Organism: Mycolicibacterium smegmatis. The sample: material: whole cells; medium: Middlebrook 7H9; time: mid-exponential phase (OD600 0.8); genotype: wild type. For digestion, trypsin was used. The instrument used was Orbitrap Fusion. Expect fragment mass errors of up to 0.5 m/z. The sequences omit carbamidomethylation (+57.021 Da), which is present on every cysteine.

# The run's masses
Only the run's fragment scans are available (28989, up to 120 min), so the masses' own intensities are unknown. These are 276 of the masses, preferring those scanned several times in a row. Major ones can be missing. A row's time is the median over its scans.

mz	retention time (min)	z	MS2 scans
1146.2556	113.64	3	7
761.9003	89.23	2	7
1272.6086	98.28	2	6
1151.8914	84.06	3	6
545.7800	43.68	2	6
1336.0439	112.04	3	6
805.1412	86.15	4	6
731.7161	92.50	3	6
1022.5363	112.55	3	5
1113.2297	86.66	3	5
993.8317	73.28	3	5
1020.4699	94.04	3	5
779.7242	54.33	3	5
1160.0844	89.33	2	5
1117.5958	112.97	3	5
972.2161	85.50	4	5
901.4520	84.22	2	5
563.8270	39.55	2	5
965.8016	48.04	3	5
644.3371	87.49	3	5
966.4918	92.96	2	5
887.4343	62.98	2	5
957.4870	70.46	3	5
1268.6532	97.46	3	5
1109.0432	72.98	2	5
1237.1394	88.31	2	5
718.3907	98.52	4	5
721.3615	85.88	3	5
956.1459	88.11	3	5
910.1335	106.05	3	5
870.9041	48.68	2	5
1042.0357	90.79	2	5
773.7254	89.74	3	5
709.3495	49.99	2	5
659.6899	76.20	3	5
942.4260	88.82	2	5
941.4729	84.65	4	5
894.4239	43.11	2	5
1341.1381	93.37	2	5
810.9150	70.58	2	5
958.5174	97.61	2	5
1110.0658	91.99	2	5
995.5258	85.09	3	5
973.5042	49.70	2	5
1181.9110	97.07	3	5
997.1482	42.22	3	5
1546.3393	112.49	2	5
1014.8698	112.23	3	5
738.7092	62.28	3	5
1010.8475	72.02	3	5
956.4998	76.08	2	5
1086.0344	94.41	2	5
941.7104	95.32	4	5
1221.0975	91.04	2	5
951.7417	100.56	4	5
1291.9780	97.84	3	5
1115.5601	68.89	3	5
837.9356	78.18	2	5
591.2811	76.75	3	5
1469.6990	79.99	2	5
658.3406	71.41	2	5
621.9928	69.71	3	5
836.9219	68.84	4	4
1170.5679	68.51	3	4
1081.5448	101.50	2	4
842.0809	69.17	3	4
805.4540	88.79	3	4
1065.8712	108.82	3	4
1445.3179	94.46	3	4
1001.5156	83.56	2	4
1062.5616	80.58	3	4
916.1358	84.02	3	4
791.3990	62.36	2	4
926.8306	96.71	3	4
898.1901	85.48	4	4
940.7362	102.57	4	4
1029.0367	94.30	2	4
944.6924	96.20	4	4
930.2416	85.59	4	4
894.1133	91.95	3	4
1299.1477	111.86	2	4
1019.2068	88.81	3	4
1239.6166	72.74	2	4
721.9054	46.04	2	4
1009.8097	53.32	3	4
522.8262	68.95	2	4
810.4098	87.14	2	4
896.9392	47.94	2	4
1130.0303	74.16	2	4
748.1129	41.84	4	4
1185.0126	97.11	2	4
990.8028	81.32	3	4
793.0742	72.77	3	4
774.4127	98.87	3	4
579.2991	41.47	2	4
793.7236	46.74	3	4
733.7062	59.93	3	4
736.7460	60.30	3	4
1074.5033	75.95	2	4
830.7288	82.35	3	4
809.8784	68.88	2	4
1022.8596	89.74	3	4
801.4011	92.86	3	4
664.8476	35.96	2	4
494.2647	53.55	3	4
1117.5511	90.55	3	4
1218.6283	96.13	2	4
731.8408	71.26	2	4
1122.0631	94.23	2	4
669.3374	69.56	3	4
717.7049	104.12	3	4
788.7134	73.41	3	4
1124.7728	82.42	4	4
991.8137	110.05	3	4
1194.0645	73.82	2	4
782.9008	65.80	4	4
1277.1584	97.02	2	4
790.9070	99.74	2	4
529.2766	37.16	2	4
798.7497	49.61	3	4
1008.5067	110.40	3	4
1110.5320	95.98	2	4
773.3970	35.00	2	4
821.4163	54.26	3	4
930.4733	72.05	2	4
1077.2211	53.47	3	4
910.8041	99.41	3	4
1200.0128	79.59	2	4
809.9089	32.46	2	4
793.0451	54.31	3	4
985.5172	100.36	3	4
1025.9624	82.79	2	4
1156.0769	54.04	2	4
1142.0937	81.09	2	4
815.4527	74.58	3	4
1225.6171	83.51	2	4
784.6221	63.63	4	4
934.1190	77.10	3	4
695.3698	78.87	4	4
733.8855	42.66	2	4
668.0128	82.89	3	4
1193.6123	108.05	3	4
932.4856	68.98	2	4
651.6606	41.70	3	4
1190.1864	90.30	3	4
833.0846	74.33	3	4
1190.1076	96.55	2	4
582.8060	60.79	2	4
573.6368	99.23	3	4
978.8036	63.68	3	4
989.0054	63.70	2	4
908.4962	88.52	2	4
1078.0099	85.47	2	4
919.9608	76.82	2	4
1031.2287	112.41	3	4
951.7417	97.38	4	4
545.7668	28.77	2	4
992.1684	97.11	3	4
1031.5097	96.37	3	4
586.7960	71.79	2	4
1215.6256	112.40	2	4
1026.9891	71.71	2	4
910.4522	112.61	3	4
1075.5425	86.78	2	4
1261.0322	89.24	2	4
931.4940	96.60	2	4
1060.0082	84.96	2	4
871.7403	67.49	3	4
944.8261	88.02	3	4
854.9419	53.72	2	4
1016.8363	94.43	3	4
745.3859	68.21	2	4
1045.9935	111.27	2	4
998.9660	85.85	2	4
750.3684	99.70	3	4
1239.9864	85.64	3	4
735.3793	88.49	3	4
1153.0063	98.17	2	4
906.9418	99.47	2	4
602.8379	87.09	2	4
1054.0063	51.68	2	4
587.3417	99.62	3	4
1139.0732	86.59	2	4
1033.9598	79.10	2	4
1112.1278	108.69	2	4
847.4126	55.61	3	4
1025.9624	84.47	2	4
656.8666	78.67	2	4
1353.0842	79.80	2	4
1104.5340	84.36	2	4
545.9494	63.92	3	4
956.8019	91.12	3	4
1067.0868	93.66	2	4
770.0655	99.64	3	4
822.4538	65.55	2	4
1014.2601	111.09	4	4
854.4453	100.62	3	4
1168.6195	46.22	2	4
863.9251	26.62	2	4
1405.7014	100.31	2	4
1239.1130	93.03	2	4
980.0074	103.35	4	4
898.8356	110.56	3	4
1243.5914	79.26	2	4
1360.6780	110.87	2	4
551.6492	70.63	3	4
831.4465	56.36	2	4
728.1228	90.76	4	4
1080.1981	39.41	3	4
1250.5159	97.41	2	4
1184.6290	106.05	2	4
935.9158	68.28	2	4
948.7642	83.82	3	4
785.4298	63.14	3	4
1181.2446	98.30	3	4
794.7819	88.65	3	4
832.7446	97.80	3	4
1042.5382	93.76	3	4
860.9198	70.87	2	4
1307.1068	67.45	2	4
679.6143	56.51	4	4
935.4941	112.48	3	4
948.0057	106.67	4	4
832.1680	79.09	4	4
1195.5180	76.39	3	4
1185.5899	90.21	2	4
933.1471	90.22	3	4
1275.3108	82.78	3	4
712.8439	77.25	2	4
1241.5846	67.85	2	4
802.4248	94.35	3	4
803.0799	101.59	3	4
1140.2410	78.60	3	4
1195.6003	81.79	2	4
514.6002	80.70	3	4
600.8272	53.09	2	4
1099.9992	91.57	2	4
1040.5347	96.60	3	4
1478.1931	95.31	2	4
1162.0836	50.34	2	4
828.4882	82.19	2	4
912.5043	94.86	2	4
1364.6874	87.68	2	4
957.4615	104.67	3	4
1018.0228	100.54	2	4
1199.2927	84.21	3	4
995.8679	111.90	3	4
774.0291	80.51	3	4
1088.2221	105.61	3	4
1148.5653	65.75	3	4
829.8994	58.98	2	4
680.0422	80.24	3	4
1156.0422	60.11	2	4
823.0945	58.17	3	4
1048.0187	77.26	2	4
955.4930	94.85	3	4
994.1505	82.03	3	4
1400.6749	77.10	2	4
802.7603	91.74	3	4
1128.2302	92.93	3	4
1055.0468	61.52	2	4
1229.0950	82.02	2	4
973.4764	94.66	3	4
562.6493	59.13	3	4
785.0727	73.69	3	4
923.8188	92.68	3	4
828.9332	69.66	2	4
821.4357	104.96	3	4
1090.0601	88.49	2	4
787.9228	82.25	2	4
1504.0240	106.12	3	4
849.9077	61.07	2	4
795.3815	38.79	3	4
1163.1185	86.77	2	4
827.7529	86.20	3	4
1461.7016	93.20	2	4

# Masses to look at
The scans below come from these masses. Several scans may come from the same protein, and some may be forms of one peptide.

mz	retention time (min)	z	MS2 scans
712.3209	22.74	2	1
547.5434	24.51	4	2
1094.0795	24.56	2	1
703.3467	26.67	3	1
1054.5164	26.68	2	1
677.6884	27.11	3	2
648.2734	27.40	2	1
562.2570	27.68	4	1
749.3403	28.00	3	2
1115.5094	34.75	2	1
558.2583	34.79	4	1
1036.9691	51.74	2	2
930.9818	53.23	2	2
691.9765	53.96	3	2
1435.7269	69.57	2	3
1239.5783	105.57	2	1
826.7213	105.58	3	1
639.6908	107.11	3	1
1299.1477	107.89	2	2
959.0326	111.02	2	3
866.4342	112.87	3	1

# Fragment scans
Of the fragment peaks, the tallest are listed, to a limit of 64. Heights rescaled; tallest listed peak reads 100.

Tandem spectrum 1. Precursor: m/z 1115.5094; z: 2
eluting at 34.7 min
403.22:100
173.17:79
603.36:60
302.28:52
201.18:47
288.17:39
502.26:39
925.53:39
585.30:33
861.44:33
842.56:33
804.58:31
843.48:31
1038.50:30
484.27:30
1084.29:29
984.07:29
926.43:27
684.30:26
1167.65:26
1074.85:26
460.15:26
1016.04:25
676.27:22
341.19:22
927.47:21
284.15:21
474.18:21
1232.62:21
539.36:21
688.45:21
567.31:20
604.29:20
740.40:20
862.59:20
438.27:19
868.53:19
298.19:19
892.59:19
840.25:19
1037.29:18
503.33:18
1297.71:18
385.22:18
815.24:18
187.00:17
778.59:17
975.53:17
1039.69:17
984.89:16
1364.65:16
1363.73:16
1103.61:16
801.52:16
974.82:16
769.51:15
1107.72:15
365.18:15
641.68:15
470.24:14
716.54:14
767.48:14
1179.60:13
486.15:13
Ions assigned:
365.18: y3
502.26: y4
740.40: y6
868.53: y8
925.53: y9
1038.50: y10
1167.65: y11
201.18: b2
302.28: b3
484.27: y4-H2O
284.15: b3-H2O
341.19: b4-H2O
470.24: b5-H2O
585.30: b6-H2O
684.30: b7-H2O
173.17: a2
603.36: y5 or b6
926.43: y9 isotope
1039.69: y10 isotope
Candidate peptides:
1. TVTGEDVTMEELGGAHTHM[Oxidation]AK (firm)

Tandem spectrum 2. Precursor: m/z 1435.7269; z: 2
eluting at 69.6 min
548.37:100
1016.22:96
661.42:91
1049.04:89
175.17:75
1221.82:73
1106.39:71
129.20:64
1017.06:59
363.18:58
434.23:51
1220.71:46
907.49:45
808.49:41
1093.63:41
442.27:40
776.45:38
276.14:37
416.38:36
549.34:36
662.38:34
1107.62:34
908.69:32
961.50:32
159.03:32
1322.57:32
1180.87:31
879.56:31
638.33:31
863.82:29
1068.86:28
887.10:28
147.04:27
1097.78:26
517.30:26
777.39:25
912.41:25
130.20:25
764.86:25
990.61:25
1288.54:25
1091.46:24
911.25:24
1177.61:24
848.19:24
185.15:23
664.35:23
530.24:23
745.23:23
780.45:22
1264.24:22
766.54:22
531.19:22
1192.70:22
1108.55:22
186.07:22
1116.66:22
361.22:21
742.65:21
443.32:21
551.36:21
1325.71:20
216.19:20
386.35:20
Ions assigned:
147.04: y1
276.14: y2
363.18: y3
434.23: y4
548.37: y5
661.42: y6
776.45: y7
1106.39: y10
1177.61: y11
442.27: b4
638.33: b6
808.49: b8
907.49: b9
1220.71: b12
129.20: y1-H2O
530.24: y5-H2O
961.50: b10-NH3
780.45: a8
879.56: a9
1192.70: a12
549.34: y5 isotope
662.38: y6 isotope
908.69: b9 isotope
Candidate peptides:
1. VEGRPVGIVANQPTQFAGCLDINASEK (firm)

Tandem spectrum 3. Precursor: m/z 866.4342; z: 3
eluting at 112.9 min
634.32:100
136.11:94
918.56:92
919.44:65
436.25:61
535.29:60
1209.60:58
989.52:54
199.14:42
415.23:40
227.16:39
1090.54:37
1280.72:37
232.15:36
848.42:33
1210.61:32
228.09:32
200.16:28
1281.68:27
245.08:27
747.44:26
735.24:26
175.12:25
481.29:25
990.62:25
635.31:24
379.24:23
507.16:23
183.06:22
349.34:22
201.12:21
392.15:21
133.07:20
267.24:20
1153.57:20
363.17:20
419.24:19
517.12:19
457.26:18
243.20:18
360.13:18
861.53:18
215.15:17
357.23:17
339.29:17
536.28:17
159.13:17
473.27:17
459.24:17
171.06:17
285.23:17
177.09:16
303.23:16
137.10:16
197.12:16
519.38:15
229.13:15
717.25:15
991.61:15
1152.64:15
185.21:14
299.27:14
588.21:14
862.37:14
Ions assigned:
175.12: y1
232.15: y2
379.24: y3
436.25: y4
535.29: y5
634.32: y6
747.44: y7
861.53: y8
918.56: y9
989.52: y10
1152.64: y11
1209.60: y12
1280.72: y13
227.16: b2
457.26: b4
848.42: b7
1090.54: b9
215.15: y2-NH3
419.24: y4-NH3
199.14: a2
136.11: immonium Y
536.28: y5 isotope
635.31: y6 isotope
919.44: y9 isotope
990.62: y10 isotope
1210.61: y12 isotope
1281.68: y13 isotope
Candidate peptides:
1. ILDDDEFLEVQAGYAGNIVVGFGR (firm)

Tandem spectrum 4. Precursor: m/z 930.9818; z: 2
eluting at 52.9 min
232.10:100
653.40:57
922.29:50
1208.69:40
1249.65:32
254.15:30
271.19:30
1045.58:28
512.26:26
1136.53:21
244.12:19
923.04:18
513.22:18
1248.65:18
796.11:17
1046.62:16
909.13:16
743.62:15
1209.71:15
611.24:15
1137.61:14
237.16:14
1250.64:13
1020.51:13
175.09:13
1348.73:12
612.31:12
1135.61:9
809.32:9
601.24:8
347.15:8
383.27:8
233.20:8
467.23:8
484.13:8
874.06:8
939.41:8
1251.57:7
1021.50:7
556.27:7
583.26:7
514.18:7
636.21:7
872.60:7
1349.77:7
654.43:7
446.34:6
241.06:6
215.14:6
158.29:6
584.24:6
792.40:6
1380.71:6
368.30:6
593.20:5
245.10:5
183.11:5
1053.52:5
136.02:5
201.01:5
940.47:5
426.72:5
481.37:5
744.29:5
Ions assigned:
175.09: y1
232.10: y2
347.15: y3
939.41: y9
1208.69: y12
1380.71: y14
796.11: y16(2+)
874.06: y17(2+)
271.19: b2
368.30: b3
481.37: b4
653.40: b6
809.32: b8
512.26: b10(2+)
215.14: y2-NH3
601.24: y6-NH3
254.15: b2-NH3
636.21: b6-NH3
792.40: b8-NH3
922.29: precursor-H2O(2+)
136.02: immonium Y
654.43: b6 isotope
940.47: y9 isotope
1209.71: y12 isotope
Candidate peptides:
1. NRPLGDGVITGYGTIDGR (firm)

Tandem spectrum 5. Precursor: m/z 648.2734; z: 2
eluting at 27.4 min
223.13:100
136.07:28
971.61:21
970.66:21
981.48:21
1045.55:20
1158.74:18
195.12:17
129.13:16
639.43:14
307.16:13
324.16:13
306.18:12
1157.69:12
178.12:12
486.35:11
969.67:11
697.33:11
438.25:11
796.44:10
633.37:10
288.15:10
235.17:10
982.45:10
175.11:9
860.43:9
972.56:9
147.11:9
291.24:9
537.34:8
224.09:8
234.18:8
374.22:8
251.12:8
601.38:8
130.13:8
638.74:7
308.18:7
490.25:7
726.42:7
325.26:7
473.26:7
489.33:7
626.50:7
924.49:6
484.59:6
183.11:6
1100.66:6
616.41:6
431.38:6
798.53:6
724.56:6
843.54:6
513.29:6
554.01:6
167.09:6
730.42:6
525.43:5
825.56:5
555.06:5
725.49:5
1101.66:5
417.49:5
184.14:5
Ions assigned:
147.11: y1
234.18: y2
291.24: y3
438.25: y4
537.34: y5
697.33: y6
860.43: y7
1045.55: y10
251.12: b2
129.13: y1-H2O
223.13: a2
639.43: precursor-H2O(2+)
136.07: immonium Y
Candidate peptides:
1. SYGGAYCVM[Oxidation]GSK (firm)

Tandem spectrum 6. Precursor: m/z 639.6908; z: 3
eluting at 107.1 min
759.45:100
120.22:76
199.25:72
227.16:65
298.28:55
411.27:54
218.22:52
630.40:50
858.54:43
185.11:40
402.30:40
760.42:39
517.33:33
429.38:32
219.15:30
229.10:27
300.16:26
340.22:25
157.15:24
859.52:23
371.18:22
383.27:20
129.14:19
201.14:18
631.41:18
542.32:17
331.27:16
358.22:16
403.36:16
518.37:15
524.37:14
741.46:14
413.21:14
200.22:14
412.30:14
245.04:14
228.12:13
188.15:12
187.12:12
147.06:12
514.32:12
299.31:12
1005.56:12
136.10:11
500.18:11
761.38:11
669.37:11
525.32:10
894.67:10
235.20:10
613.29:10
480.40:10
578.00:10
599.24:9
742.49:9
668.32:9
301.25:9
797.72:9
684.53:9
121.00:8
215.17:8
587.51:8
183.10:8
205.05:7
Ions assigned:
147.06: y1
218.22: y2
331.27: y3
402.30: y4
517.33: y5
630.40: y6
759.45: y7
858.54: y8
1005.56: y9
227.16: b2
298.28: b3
411.27: b4
524.37: b5
129.14: y1-H2O
201.14: y2-NH3
741.46: y7-H2O
199.25: a2
120.22: immonium F
412.30: b4 isotope
518.37: y5 isotope
631.41: y6 isotope
742.49: y7-H2O isotope
760.42: y7 isotope
859.52: y8 isotope
Candidate peptides:
1. ILALLDEGSFVELDALAK (firm)

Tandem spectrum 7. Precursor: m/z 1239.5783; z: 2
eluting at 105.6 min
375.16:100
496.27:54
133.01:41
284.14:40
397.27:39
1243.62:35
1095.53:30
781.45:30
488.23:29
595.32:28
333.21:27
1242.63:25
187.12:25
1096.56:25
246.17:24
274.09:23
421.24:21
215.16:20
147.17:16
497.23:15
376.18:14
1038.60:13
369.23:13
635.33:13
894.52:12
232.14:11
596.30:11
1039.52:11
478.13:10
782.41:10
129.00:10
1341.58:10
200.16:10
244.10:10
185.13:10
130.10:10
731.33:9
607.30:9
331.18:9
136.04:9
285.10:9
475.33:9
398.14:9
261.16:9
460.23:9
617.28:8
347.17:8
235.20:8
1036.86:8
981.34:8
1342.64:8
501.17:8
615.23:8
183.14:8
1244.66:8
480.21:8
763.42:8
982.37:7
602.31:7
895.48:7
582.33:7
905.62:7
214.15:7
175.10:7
Ions assigned:
147.17: y1
333.21: y3
496.27: y4
595.32: y5
781.45: y7
894.52: y8
1038.60: y10
1095.53: y11
1242.63: y12
1341.58: y13
215.16: b2
375.16: b3
488.23: b4
635.33: b5
763.42: y7-H2O
617.28: b5-H2O
187.12: a2
347.17: a3
460.23: a4
607.30: a5
136.04: immonium Y
376.18: b3 isotope
497.23: y4 isotope
596.30: y5 isotope
782.41: y7 isotope
895.48: y8 isotope
1039.52: y10 isotope
1096.56: y11 isotope
1342.64: y13 isotope
Candidate peptides:
1. DVCIFSQDATVFGGSLGEVYGEK (firm)

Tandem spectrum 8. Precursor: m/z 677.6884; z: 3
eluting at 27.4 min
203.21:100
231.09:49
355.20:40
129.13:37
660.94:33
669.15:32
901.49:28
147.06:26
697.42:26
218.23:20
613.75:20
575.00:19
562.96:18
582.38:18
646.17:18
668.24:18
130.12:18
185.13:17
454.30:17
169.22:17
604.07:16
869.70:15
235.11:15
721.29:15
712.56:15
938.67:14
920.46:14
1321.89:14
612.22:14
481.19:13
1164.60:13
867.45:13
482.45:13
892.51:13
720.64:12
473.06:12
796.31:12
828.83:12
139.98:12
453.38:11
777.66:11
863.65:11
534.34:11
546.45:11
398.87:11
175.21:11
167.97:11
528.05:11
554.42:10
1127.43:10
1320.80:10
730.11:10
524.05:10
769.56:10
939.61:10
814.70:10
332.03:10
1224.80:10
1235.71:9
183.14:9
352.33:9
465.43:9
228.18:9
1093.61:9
Ions assigned:
147.06: y1
218.23: y2
355.20: y3
454.30: y4
582.38: y5
697.42: y6
398.87: y7(2+)
867.45: y8
938.67: y9
534.34: y10(2+)
562.96: y11(2+)
612.22: y12(2+)
1320.80: y13
660.94: y13(2+)
231.09: b2
1093.61: b10
1164.60: b11
1235.71: b12
129.13: y1-H2O
203.21: a2
939.61: y9 isotope
Candidate peptides:
1. TEETLHPVGEAAVDKVHAK (firm)

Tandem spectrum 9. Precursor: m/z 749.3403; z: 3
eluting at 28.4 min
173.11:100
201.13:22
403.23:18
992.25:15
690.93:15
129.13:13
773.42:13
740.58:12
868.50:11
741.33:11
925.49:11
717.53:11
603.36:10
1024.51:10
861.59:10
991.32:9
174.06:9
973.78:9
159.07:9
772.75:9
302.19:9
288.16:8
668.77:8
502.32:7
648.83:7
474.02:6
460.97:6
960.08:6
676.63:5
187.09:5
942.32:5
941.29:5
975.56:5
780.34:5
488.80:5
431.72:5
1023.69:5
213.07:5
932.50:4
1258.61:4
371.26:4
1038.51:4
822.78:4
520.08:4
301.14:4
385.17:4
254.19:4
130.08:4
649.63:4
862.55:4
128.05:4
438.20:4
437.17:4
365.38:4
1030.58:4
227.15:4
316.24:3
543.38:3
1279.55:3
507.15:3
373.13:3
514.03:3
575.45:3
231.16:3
Compared with scan 1, the neutral mass is about 15.99 Da heavier. The peaks in common include scan 1's b2, b3, y3, y4, y6, y8, y9 and y10.
Ions assigned:
365.38: y3
502.32: y4
740.58: y6
868.50: y8
925.49: y9
1038.51: y10
648.83: y12(2+)
772.75: y14(2+)
1023.69: y19(2+)
201.13: b2
302.19: b3
129.13: y1-H2O
173.11: a2
603.36: y5 or b6
Candidate peptides:
1. TVTGEDVTM[Oxidation]EELGGAHTHM[Oxidation]AK (firm)

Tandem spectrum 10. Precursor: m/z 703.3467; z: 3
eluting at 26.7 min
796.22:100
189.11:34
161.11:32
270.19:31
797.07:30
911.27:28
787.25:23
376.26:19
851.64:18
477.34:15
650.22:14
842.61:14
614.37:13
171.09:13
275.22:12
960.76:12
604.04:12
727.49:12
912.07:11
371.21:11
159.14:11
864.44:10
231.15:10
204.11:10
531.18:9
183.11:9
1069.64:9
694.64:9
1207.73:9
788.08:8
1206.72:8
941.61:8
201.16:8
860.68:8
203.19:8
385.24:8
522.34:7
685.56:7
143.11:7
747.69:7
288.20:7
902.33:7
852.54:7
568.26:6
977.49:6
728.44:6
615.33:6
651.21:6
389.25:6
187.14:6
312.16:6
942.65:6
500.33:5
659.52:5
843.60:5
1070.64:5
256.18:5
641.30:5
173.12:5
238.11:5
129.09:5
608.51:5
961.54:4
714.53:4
Ions assigned:
204.11: y2
275.22: y3
376.26: y4
477.34: y5
614.37: y6
727.49: y7
842.61: y8
941.61: y9
1069.64: y10
1206.72: y11
604.04: y11(2+)
796.22: y15(2+)
531.18: y15(3+)
860.68: y16(2+)
911.27: y17(2+)
960.76: y18(2+)
189.11: b2
288.20: b3
389.25: b4
187.14: y2-NH3
659.52: y12-H2O(2+)
851.64: y16-H2O(2+)
171.09: b2-H2O
270.19: b3-H2O
371.21: b4-H2O
500.33: b5-H2O
161.11: a2
728.44: y7 isotope
843.60: y8 isotope
942.65: y9 isotope
1070.64: y10 isotope
Candidate peptides:
1. TSVTEPSAEHQVDIHTTAGK (firm)

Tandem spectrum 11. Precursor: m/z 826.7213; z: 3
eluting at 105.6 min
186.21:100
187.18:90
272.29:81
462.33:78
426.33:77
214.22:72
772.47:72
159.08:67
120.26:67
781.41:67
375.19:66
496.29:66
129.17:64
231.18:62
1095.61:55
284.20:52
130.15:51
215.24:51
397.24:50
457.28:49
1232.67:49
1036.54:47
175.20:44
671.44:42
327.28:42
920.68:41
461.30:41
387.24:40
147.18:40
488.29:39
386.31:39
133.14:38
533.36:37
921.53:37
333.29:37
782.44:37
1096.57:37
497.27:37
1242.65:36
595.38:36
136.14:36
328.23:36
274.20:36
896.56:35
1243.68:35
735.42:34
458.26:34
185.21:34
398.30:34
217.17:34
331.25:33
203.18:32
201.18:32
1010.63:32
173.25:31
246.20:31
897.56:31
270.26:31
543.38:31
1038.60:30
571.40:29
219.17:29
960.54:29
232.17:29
The same neutral mass as scan 7, at another charge and at about the same time. Recurring here: that scan's y1, y3, y4, y5, y7, y10, y11 and y12.
Ions assigned:
147.18: y1
333.29: y3
496.29: y4
595.38: y5
781.41: y7
1038.60: y10
1095.61: y11
1242.65: y12
671.44: y13(2+)
375.19: b3
488.29: b4
1036.54: b9
129.17: y1-H2O
120.26: immonium F
136.14: immonium Y
782.44: y7 isotope
1096.57: y11 isotope
1243.68: y12 isotope
Candidate peptides:
1. DVCIFSQDATVFGGSLGEVYGEK (firm)

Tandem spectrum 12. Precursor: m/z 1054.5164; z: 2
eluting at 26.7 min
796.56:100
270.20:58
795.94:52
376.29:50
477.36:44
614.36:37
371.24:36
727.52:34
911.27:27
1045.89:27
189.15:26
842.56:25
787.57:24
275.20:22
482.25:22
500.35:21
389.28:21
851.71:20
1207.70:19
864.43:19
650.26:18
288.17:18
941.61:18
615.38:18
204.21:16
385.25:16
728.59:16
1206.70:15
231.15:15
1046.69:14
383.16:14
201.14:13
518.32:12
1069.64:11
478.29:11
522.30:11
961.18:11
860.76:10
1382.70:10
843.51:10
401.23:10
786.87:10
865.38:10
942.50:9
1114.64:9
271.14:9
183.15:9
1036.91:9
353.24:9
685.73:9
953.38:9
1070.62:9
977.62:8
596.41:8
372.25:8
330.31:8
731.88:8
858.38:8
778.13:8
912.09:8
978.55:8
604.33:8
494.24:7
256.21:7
The same neutral mass as scan 10, in a different charge state and at about the same time. The peaks in common include that scan's y7, y8, y9, y10, y11, y15(2+), y16(2+) and y17(2+).
Ions assigned:
204.21: y2
275.20: y3
376.29: y4
477.36: y5
614.36: y6
727.52: y7
842.56: y8
941.61: y9
1069.64: y10
1206.70: y11
795.94: y15(2+)
860.76: y16(2+)
911.27: y17(2+)
189.15: b2
288.17: b3
389.28: b4
518.32: b5
615.38: b6
596.41: y6-H2O
270.20: b3-H2O
371.24: b4-H2O
500.35: b5-H2O
372.25: b4-H2O isotope
478.29: y5 isotope
728.59: y7 isotope
843.51: y8 isotope
942.50: y9 isotope
1070.62: y10 isotope
Candidate peptides:
1. TSVTEPSAEHQVDIHTTAGK (firm)

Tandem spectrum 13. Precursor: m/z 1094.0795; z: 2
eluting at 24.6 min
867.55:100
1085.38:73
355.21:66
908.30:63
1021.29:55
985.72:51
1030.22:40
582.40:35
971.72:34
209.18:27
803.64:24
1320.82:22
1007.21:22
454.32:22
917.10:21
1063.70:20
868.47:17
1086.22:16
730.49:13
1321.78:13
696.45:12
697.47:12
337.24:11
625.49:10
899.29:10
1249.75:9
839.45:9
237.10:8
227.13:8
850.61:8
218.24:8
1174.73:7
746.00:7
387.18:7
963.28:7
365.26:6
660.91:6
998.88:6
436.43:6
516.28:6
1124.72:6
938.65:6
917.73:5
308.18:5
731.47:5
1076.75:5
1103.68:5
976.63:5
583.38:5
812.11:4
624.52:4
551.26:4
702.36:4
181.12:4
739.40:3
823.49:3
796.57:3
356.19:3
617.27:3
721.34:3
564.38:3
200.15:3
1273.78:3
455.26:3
Relative to scan 8, this peptide measures about 156.10 Da heavier. The peaks in common include scan 8's y2, y3, y4, y5, y6, y9 and y13. Moved by the same mass: that scan's b2 to 387.18 (b3 here), b10 to 1249.75 (b11 here).
Ions assigned:
218.24: y2
355.21: y3
454.32: y4
582.40: y5
697.47: y6
796.57: y7
938.65: y9
1124.72: y11
1320.82: y13
387.18: b3
516.28: b4
617.27: b5
730.49: b6
1063.70: b9
1249.75: b11
625.49: b11(2+)
696.45: b13(2+)
746.00: b14(2+)
803.64: b15(2+)
917.10: b17(2+)
985.72: b18(2+)
1021.29: b19(2+)
200.15: y2-H2O
337.24: y3-H2O
436.43: y4-H2O
564.38: y5-H2O
1007.21: y19-H2O(2+)
1103.68: b10-NH3
702.36: a6
839.45: a7
850.61: y8-NH3 or b7-NH3
867.55: y8 or b7
1085.38: precursor-H2O(2+)
356.19: y3 isotope
455.26: y4 isotope
583.38: y5 isotope
731.47: b6 isotope
1321.78: y13 isotope
Candidate peptides:
1. RTEETLHPVGEAAVDKVHAK (firm)

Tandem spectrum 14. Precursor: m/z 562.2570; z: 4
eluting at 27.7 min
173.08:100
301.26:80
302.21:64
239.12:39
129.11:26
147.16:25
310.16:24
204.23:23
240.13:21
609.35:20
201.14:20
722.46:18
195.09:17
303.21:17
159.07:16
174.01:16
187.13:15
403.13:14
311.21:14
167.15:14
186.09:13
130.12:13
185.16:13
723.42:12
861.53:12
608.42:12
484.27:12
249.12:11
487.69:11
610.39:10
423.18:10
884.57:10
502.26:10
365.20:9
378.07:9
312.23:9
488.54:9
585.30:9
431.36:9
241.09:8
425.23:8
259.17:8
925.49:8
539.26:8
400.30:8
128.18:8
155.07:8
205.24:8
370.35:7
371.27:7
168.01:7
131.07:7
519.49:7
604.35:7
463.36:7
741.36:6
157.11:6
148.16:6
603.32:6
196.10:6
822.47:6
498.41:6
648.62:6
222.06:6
Same neutral mass as scan 9, at another charge. Shared peaks include scan 9's b2, y3, y4 and y9.
Ions assigned:
147.16: y1
365.20: y3
502.26: y4
925.49: y9
463.36: y9(2+)
201.14: b2
129.11: y1-H2O
484.27: y4-H2O
173.08: a2
585.30: b6-H2O or y5-H2O
722.46: y13(2+) or y6-H2O
Candidate peptides:
1. TVTGEDVTM[Oxidation]EELGGAHTHM[Oxidation]AK (firm)

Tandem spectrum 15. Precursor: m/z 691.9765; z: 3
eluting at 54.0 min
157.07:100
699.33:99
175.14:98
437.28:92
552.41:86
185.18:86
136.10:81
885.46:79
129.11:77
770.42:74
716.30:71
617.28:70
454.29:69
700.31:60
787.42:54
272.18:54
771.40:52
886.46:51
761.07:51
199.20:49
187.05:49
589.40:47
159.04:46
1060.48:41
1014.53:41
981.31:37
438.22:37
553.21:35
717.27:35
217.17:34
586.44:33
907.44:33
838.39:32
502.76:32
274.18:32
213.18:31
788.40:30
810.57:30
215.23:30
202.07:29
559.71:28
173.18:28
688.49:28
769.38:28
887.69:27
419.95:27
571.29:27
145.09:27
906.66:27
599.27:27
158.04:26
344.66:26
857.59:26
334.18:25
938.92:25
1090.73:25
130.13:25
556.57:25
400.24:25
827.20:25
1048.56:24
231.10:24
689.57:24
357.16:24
Ions assigned:
175.14: y1
274.18: y2
437.28: y3
552.41: y4
699.33: y5
770.42: y6
885.46: y7
1014.53: y8
145.09: b2
454.29: b5
617.28: b6
716.30: b7
787.42: b8
1060.48: b11
688.49: b14(2+)
599.27: b6-H2O
769.38: b8-H2O
136.10: immonium Y
438.22: y3 isotope
553.21: y4 isotope
700.31: y5 isotope
717.27: b7 isotope
788.40: b8 isotope
886.46: y7 isotope
Candidate peptides:
1. SGTAHYVASGEQ[Deamidated]DAFDYVR (good)

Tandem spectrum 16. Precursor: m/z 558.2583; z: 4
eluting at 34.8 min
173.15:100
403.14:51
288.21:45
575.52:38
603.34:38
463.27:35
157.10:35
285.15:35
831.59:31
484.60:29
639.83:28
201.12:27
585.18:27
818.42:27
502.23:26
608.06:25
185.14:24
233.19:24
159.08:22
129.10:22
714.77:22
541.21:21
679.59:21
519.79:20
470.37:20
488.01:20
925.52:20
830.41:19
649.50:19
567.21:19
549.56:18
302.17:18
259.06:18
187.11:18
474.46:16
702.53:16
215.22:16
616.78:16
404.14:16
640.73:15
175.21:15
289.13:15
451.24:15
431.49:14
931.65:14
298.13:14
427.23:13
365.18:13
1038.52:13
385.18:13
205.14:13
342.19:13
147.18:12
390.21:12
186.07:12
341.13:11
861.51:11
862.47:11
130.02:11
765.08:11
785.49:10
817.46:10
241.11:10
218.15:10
The same neutral mass as scan 1, at another charge and at about the same time. Shared peaks include that scan's b2, b3, y3, y4, y9 and y10.
Ions assigned:
147.18: y1
218.15: y2
365.18: y3
502.23: y4
603.34: y5
925.52: y9
463.27: y9(2+)
1038.52: y10
519.79: y10(2+)
765.08: y14(2+)
201.12: b2
302.17: b3
702.53: b7
129.10: y1-H2O
173.15: a2
341.13: b4-H2O or y10-H2O(3+)
585.18: b6-H2O or y5-H2O
Candidate peptides:
1. TVTGEDVTMEELGGAHTHM[Oxidation]AK (firm)

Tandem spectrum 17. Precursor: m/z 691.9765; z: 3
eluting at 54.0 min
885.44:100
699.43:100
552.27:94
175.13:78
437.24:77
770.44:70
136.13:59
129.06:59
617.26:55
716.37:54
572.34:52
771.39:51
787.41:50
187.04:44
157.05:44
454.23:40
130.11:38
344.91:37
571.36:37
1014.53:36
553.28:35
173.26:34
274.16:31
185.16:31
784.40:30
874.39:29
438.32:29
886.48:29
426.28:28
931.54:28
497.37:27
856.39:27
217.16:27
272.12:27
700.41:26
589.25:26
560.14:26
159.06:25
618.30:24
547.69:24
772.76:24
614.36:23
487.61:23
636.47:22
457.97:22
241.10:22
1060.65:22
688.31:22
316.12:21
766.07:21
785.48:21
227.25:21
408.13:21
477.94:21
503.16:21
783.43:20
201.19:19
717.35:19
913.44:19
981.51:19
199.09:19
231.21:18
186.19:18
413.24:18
The same precursor as scan 15 and at about the same time. Recurring here: that scan's y1, y2, y3, y4, y5, y6, y7 and y8.
Ions assigned:
175.13: y1
274.16: y2
437.24: y3
552.27: y4
699.43: y5
770.44: y6
885.44: y7
1014.53: y8
572.34: y9(2+)
454.23: b5
617.26: b6
716.37: b7
787.41: b8
874.39: b9
931.54: b10
688.31: b14(2+)
157.05: y1-H2O
856.39: b9-H2O
913.44: b10-H2O
136.13: immonium Y
438.32: y3 isotope
553.28: y4 isotope
618.30: b6 isotope
700.41: y5 isotope
717.35: b7 isotope
886.48: y7 isotope
Candidate peptides:
1. SGTAHYVASGEQ[Deamidated]DAFDYVR (good)

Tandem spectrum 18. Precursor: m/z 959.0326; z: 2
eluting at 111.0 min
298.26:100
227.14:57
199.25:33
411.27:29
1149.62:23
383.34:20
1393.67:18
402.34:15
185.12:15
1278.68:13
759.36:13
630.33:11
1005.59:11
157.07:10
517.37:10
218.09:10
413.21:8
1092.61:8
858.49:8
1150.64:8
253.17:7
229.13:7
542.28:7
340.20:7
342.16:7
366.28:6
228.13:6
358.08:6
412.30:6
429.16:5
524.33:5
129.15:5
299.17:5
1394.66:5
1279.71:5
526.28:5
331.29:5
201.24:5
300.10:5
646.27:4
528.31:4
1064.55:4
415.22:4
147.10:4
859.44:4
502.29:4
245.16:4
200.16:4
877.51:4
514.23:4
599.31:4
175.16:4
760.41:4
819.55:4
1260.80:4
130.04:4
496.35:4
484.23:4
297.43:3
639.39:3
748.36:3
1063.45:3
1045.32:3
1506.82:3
Same neutral mass as scan 6, at another charge, but 4 min later. Shared peaks include scan 6's y2, y3, y4, y5, y6, y7, y8 and y9.
Ions assigned:
147.10: y1
218.09: y2
331.29: y3
402.34: y4
517.37: y5
630.33: y6
759.36: y7
858.49: y8
1005.59: y9
1092.61: y10
1149.62: y11
1278.68: y12
1393.67: y13
1506.82: y14
227.14: b2
298.26: b3
411.27: b4
524.33: b5
639.39: b6
129.15: y1-H2O
199.25: a2
383.34: a4
496.35: a5
412.30: b4 isotope
760.41: y7 isotope
859.44: y8 isotope
1150.64: y11 isotope
1279.71: y12 isotope
1394.66: y13 isotope
Candidate peptides:
1. ILALLDEGSFVELDALAK (firm)

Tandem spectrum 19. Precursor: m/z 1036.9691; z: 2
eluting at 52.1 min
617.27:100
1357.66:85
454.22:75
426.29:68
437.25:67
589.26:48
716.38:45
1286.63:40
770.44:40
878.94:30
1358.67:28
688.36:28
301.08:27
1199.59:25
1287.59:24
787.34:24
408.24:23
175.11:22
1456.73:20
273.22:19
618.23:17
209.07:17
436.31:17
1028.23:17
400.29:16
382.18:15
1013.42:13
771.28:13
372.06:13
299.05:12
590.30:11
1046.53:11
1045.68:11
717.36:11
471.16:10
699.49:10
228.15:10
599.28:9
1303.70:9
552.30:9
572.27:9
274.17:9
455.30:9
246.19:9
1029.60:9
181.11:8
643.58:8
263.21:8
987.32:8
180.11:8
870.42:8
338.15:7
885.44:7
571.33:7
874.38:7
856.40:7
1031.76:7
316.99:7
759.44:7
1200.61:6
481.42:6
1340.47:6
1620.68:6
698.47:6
Compared with scan 15, the neutral mass is about 0.98 Da lighter. Recurring here: scan 15's b7, b8, y1, y3, y4, y5, y6 and y7.
Ions assigned:
175.11: y1
437.25: y3
552.30: y4
699.49: y5
770.44: y6
885.44: y7
1013.42: y8
1199.59: y10
1286.63: y11
1357.66: y12
1456.73: y13
878.94: y15(2+)
246.19: b3
454.22: b5
617.27: b6
716.38: b7
787.34: b8
874.38: b9
1303.70: b13
1340.47: y12-NH3
228.15: b3-H2O
299.05: b4-H2O
436.31: b5-H2O
599.28: b6-H2O
698.47: b7-H2O
856.40: b9-H2O
426.29: a5
589.26: a6
688.36: a7
759.44: a8
1028.23: precursor-H2O(2+)
455.30: b5 isotope
618.23: b6 isotope
717.36: b7 isotope
771.28: y6 isotope
1200.61: y10 isotope
1287.59: y11 isotope
1358.67: y12 isotope
Candidate peptides:
1. SGTAHYVASGEQDAFDYVR (firm)

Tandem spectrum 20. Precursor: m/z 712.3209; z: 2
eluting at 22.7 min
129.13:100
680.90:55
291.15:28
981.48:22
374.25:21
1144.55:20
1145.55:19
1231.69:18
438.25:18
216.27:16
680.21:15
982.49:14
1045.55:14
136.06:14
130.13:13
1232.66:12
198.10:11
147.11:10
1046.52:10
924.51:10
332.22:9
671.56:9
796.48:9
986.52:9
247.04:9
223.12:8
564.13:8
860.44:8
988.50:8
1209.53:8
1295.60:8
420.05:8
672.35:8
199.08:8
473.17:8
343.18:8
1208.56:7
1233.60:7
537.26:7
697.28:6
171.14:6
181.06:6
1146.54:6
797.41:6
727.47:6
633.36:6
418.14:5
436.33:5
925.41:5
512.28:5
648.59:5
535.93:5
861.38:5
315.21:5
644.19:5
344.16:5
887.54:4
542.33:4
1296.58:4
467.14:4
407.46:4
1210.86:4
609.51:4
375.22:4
Compared with scan 5, the neutral mass is about 128.10 Da heavier. The peaks in common include that scan's y1, y3, y4, y5, y6, y7 and y10.
Ions assigned:
147.11: y1
291.15: y3
438.25: y4
537.26: y5
697.28: y6
860.44: y7
988.50: y9
1045.55: y10
1208.56: y11
1295.60: y12
648.59: y12(2+)
216.27: b2
436.33: b4
564.13: b6
727.47: b7
887.54: b8
986.52: b9
129.13: y1-H2O
198.10: b2-H2O
418.14: b4-H2O
136.06: immonium Y
861.38: y7 isotope
1046.52: y10 isotope
1296.58: y12 isotope
Candidate peptides:
1. KSYGGAYCVM[Oxidation]GSK (firm)

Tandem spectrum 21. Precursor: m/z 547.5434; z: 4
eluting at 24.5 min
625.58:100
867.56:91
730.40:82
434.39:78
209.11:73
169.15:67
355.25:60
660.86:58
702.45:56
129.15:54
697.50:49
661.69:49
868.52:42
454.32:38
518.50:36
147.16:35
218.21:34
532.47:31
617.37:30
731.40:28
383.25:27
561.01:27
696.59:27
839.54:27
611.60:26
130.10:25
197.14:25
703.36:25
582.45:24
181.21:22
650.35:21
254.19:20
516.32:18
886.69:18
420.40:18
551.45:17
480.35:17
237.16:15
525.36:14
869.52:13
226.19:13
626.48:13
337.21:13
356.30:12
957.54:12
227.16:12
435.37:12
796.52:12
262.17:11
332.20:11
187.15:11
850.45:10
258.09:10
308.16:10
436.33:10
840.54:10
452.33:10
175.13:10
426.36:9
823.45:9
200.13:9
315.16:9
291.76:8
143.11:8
Same neutral mass as scan 13, in a different charge state and at about the same time. The peaks in common include that scan's b11(2+), b13(2+), y2, y3, y4, y5, y6 and y7.
Ions assigned:
147.16: y1
218.21: y2
355.25: y3
454.32: y4
582.45: y5
291.76: y5(2+)
697.50: y6
796.52: y7
867.56: y8
516.32: b4
617.37: b5
730.40: b6
532.47: b9(2+)
561.01: b10(2+)
625.58: b11(2+)
696.59: b13(2+)
337.21: y3-H2O
129.15: a1 or y1-H2O
434.39: b7(2+) or y8(2+)
660.86: b12(2+) or y13(2+)
850.45: b7-NH3 or y8-NH3
356.30: y3 isotope
731.40: b6 isotope
868.52: y8 isotope
Candidate peptides:
1. RTEETLHPVGEAAVDKVHAK (firm)

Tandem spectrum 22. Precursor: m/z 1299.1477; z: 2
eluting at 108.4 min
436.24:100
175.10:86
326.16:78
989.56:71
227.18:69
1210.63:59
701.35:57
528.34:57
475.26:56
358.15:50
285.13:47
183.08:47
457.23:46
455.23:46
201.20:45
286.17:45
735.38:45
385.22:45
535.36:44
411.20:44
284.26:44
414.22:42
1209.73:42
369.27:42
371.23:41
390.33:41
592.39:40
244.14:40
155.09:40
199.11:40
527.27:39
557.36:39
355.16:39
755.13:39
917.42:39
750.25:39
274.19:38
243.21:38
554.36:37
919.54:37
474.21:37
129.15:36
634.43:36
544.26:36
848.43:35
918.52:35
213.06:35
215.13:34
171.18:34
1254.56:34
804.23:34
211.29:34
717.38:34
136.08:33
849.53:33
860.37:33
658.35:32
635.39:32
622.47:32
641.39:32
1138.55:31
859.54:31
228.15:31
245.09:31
The same neutral mass as scan 3, in a different charge state, but 4 min earlier. The peaks in common include scan 3's b4, b7, y1, y4, y5, y6, y10 and y12.
Ions assigned:
175.10: y1
436.24: y4
535.36: y5
634.43: y6
989.56: y10
1209.73: y12
227.18: b2
457.23: b4
701.35: b6
848.43: b7
199.11: a2
136.08: immonium Y
Candidate peptides:
1. ILDDDEFLEVQAGYAGNIVVGFGR (good)

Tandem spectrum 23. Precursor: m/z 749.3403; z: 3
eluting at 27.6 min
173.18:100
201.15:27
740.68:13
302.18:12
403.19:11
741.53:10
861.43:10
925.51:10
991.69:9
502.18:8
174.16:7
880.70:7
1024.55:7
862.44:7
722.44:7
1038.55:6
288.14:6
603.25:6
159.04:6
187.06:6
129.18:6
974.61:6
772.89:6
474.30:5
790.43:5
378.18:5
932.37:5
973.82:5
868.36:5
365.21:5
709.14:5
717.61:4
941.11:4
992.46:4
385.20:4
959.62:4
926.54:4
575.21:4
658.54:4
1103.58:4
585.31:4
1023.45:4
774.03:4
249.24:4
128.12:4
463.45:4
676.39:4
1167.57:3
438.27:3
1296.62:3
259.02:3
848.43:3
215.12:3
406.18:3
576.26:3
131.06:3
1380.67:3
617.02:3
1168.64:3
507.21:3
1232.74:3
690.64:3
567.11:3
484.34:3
Same precursor as scan 9. Recurring here: that scan's b3, y3, y4, y8, y9, y10, y14(2+) and y19(2+).
Ions assigned:
365.21: y3
502.18: y4
406.18: y7(2+)
868.36: y8
925.51: y9
1038.55: y10
1167.57: y11
1296.62: y12
772.89: y14(2+)
1023.45: y19(2+)
201.15: b2
302.18: b3
129.18: y1-H2O
484.34: y4-H2O
173.18: a2
926.54: y9 isotope
1168.64: y11 isotope
Candidate peptides:
1. TVTGEDVTM[Oxidation]EELGGAHTHM[Oxidation]AK (firm)

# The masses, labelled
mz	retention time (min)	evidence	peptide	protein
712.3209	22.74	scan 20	KSYGGAYCVM[Oxidation]GSK	Propionyl-CoA carboxylase beta chain (A0QTE7)
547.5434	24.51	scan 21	RTEETLHPVGEAAVDKVHAK	Propionyl-CoA carboxylase beta chain (A0QTE7)
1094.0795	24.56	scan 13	RTEETLHPVGEAAVDKVHAK	Propionyl-CoA carboxylase beta chain (A0QTE7)
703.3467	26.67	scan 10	TSVTEPSAEHQVDIHTTAGK	Propionyl-CoA carboxylase beta chain (A0QTE7)
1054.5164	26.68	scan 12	TSVTEPSAEHQVDIHTTAGK	Propionyl-CoA carboxylase beta chain (A0QTE7)
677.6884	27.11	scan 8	TEETLHPVGEAAVDKVHAK	Propionyl-CoA carboxylase beta chain (A0QTE7)
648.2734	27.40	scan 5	SYGGAYCVM[Oxidation]GSK	Propionyl-CoA carboxylase beta chain (A0QTE7)
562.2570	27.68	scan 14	TVTGEDVTM[Oxidation]EELGGAHTHM[Oxidation]AK	Propionyl-CoA carboxylase beta chain (A0QTE7)
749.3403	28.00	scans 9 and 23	TVTGEDVTM[Oxidation]EELGGAHTHM[Oxidation]AK	Propionyl-CoA carboxylase beta chain (A0QTE7)
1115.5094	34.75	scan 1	TVTGEDVTMEELGGAHTHM[Oxidation]AK	Propionyl-CoA carboxylase beta chain (A0QTE7)
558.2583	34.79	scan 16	TVTGEDVTMEELGGAHTHM[Oxidation]AK	Propionyl-CoA carboxylase beta chain (A0QTE7)
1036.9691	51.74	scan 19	SGTAHYVASGEQDAFDYVR	Propionyl-CoA carboxylase beta chain (A0QTE7)
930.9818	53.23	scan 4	NRPLGDGVITGYGTIDGR	Propionyl-CoA carboxylase beta chain (A0QTE7)
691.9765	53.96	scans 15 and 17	SGTAHYVASGEQ[Deamidated]DAFDYVR	Propionyl-CoA carboxylase beta chain (A0QTE7)
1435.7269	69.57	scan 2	VEGRPVGIVANQPTQFAGCLDINASEK	Propionyl-CoA carboxylase beta chain (A0QTE7)
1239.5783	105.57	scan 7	DVCIFSQDATVFGGSLGEVYGEK	Propionyl-CoA carboxylase beta chain (A0QTE7)
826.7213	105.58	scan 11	DVCIFSQDATVFGGSLGEVYGEK	Propionyl-CoA carboxylase beta chain (A0QTE7)
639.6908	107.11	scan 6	ILALLDEGSFVELDALAK	Propionyl-CoA carboxylase beta chain (A0QTE7)
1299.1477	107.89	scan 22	ILDDDEFLEVQAGYAGNIVVGFGR	Propionyl-CoA carboxylase beta chain (A0QTE7)
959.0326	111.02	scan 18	ILALLDEGSFVELDALAK	Propionyl-CoA carboxylase beta chain (A0QTE7)
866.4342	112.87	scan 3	ILDDDEFLEVQAGYAGNIVVGFGR	Propionyl-CoA carboxylase beta chain (A0QTE7)

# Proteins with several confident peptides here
- Scans 1, 2, 3, 4, 5, 6, 7, 8, 9, 10, 11, 12, 13, 14, 15, 16, 17, 18, 19, 20, 21, 22 and 23: 12 peptides of Propionyl-CoA carboxylase beta chain (MSMEG_1813, A0QTE7). These scans cover residues 2-21, 28-47, 56-73, 84-124, 217-256, 314-364 and 424-436 of its 542 residues.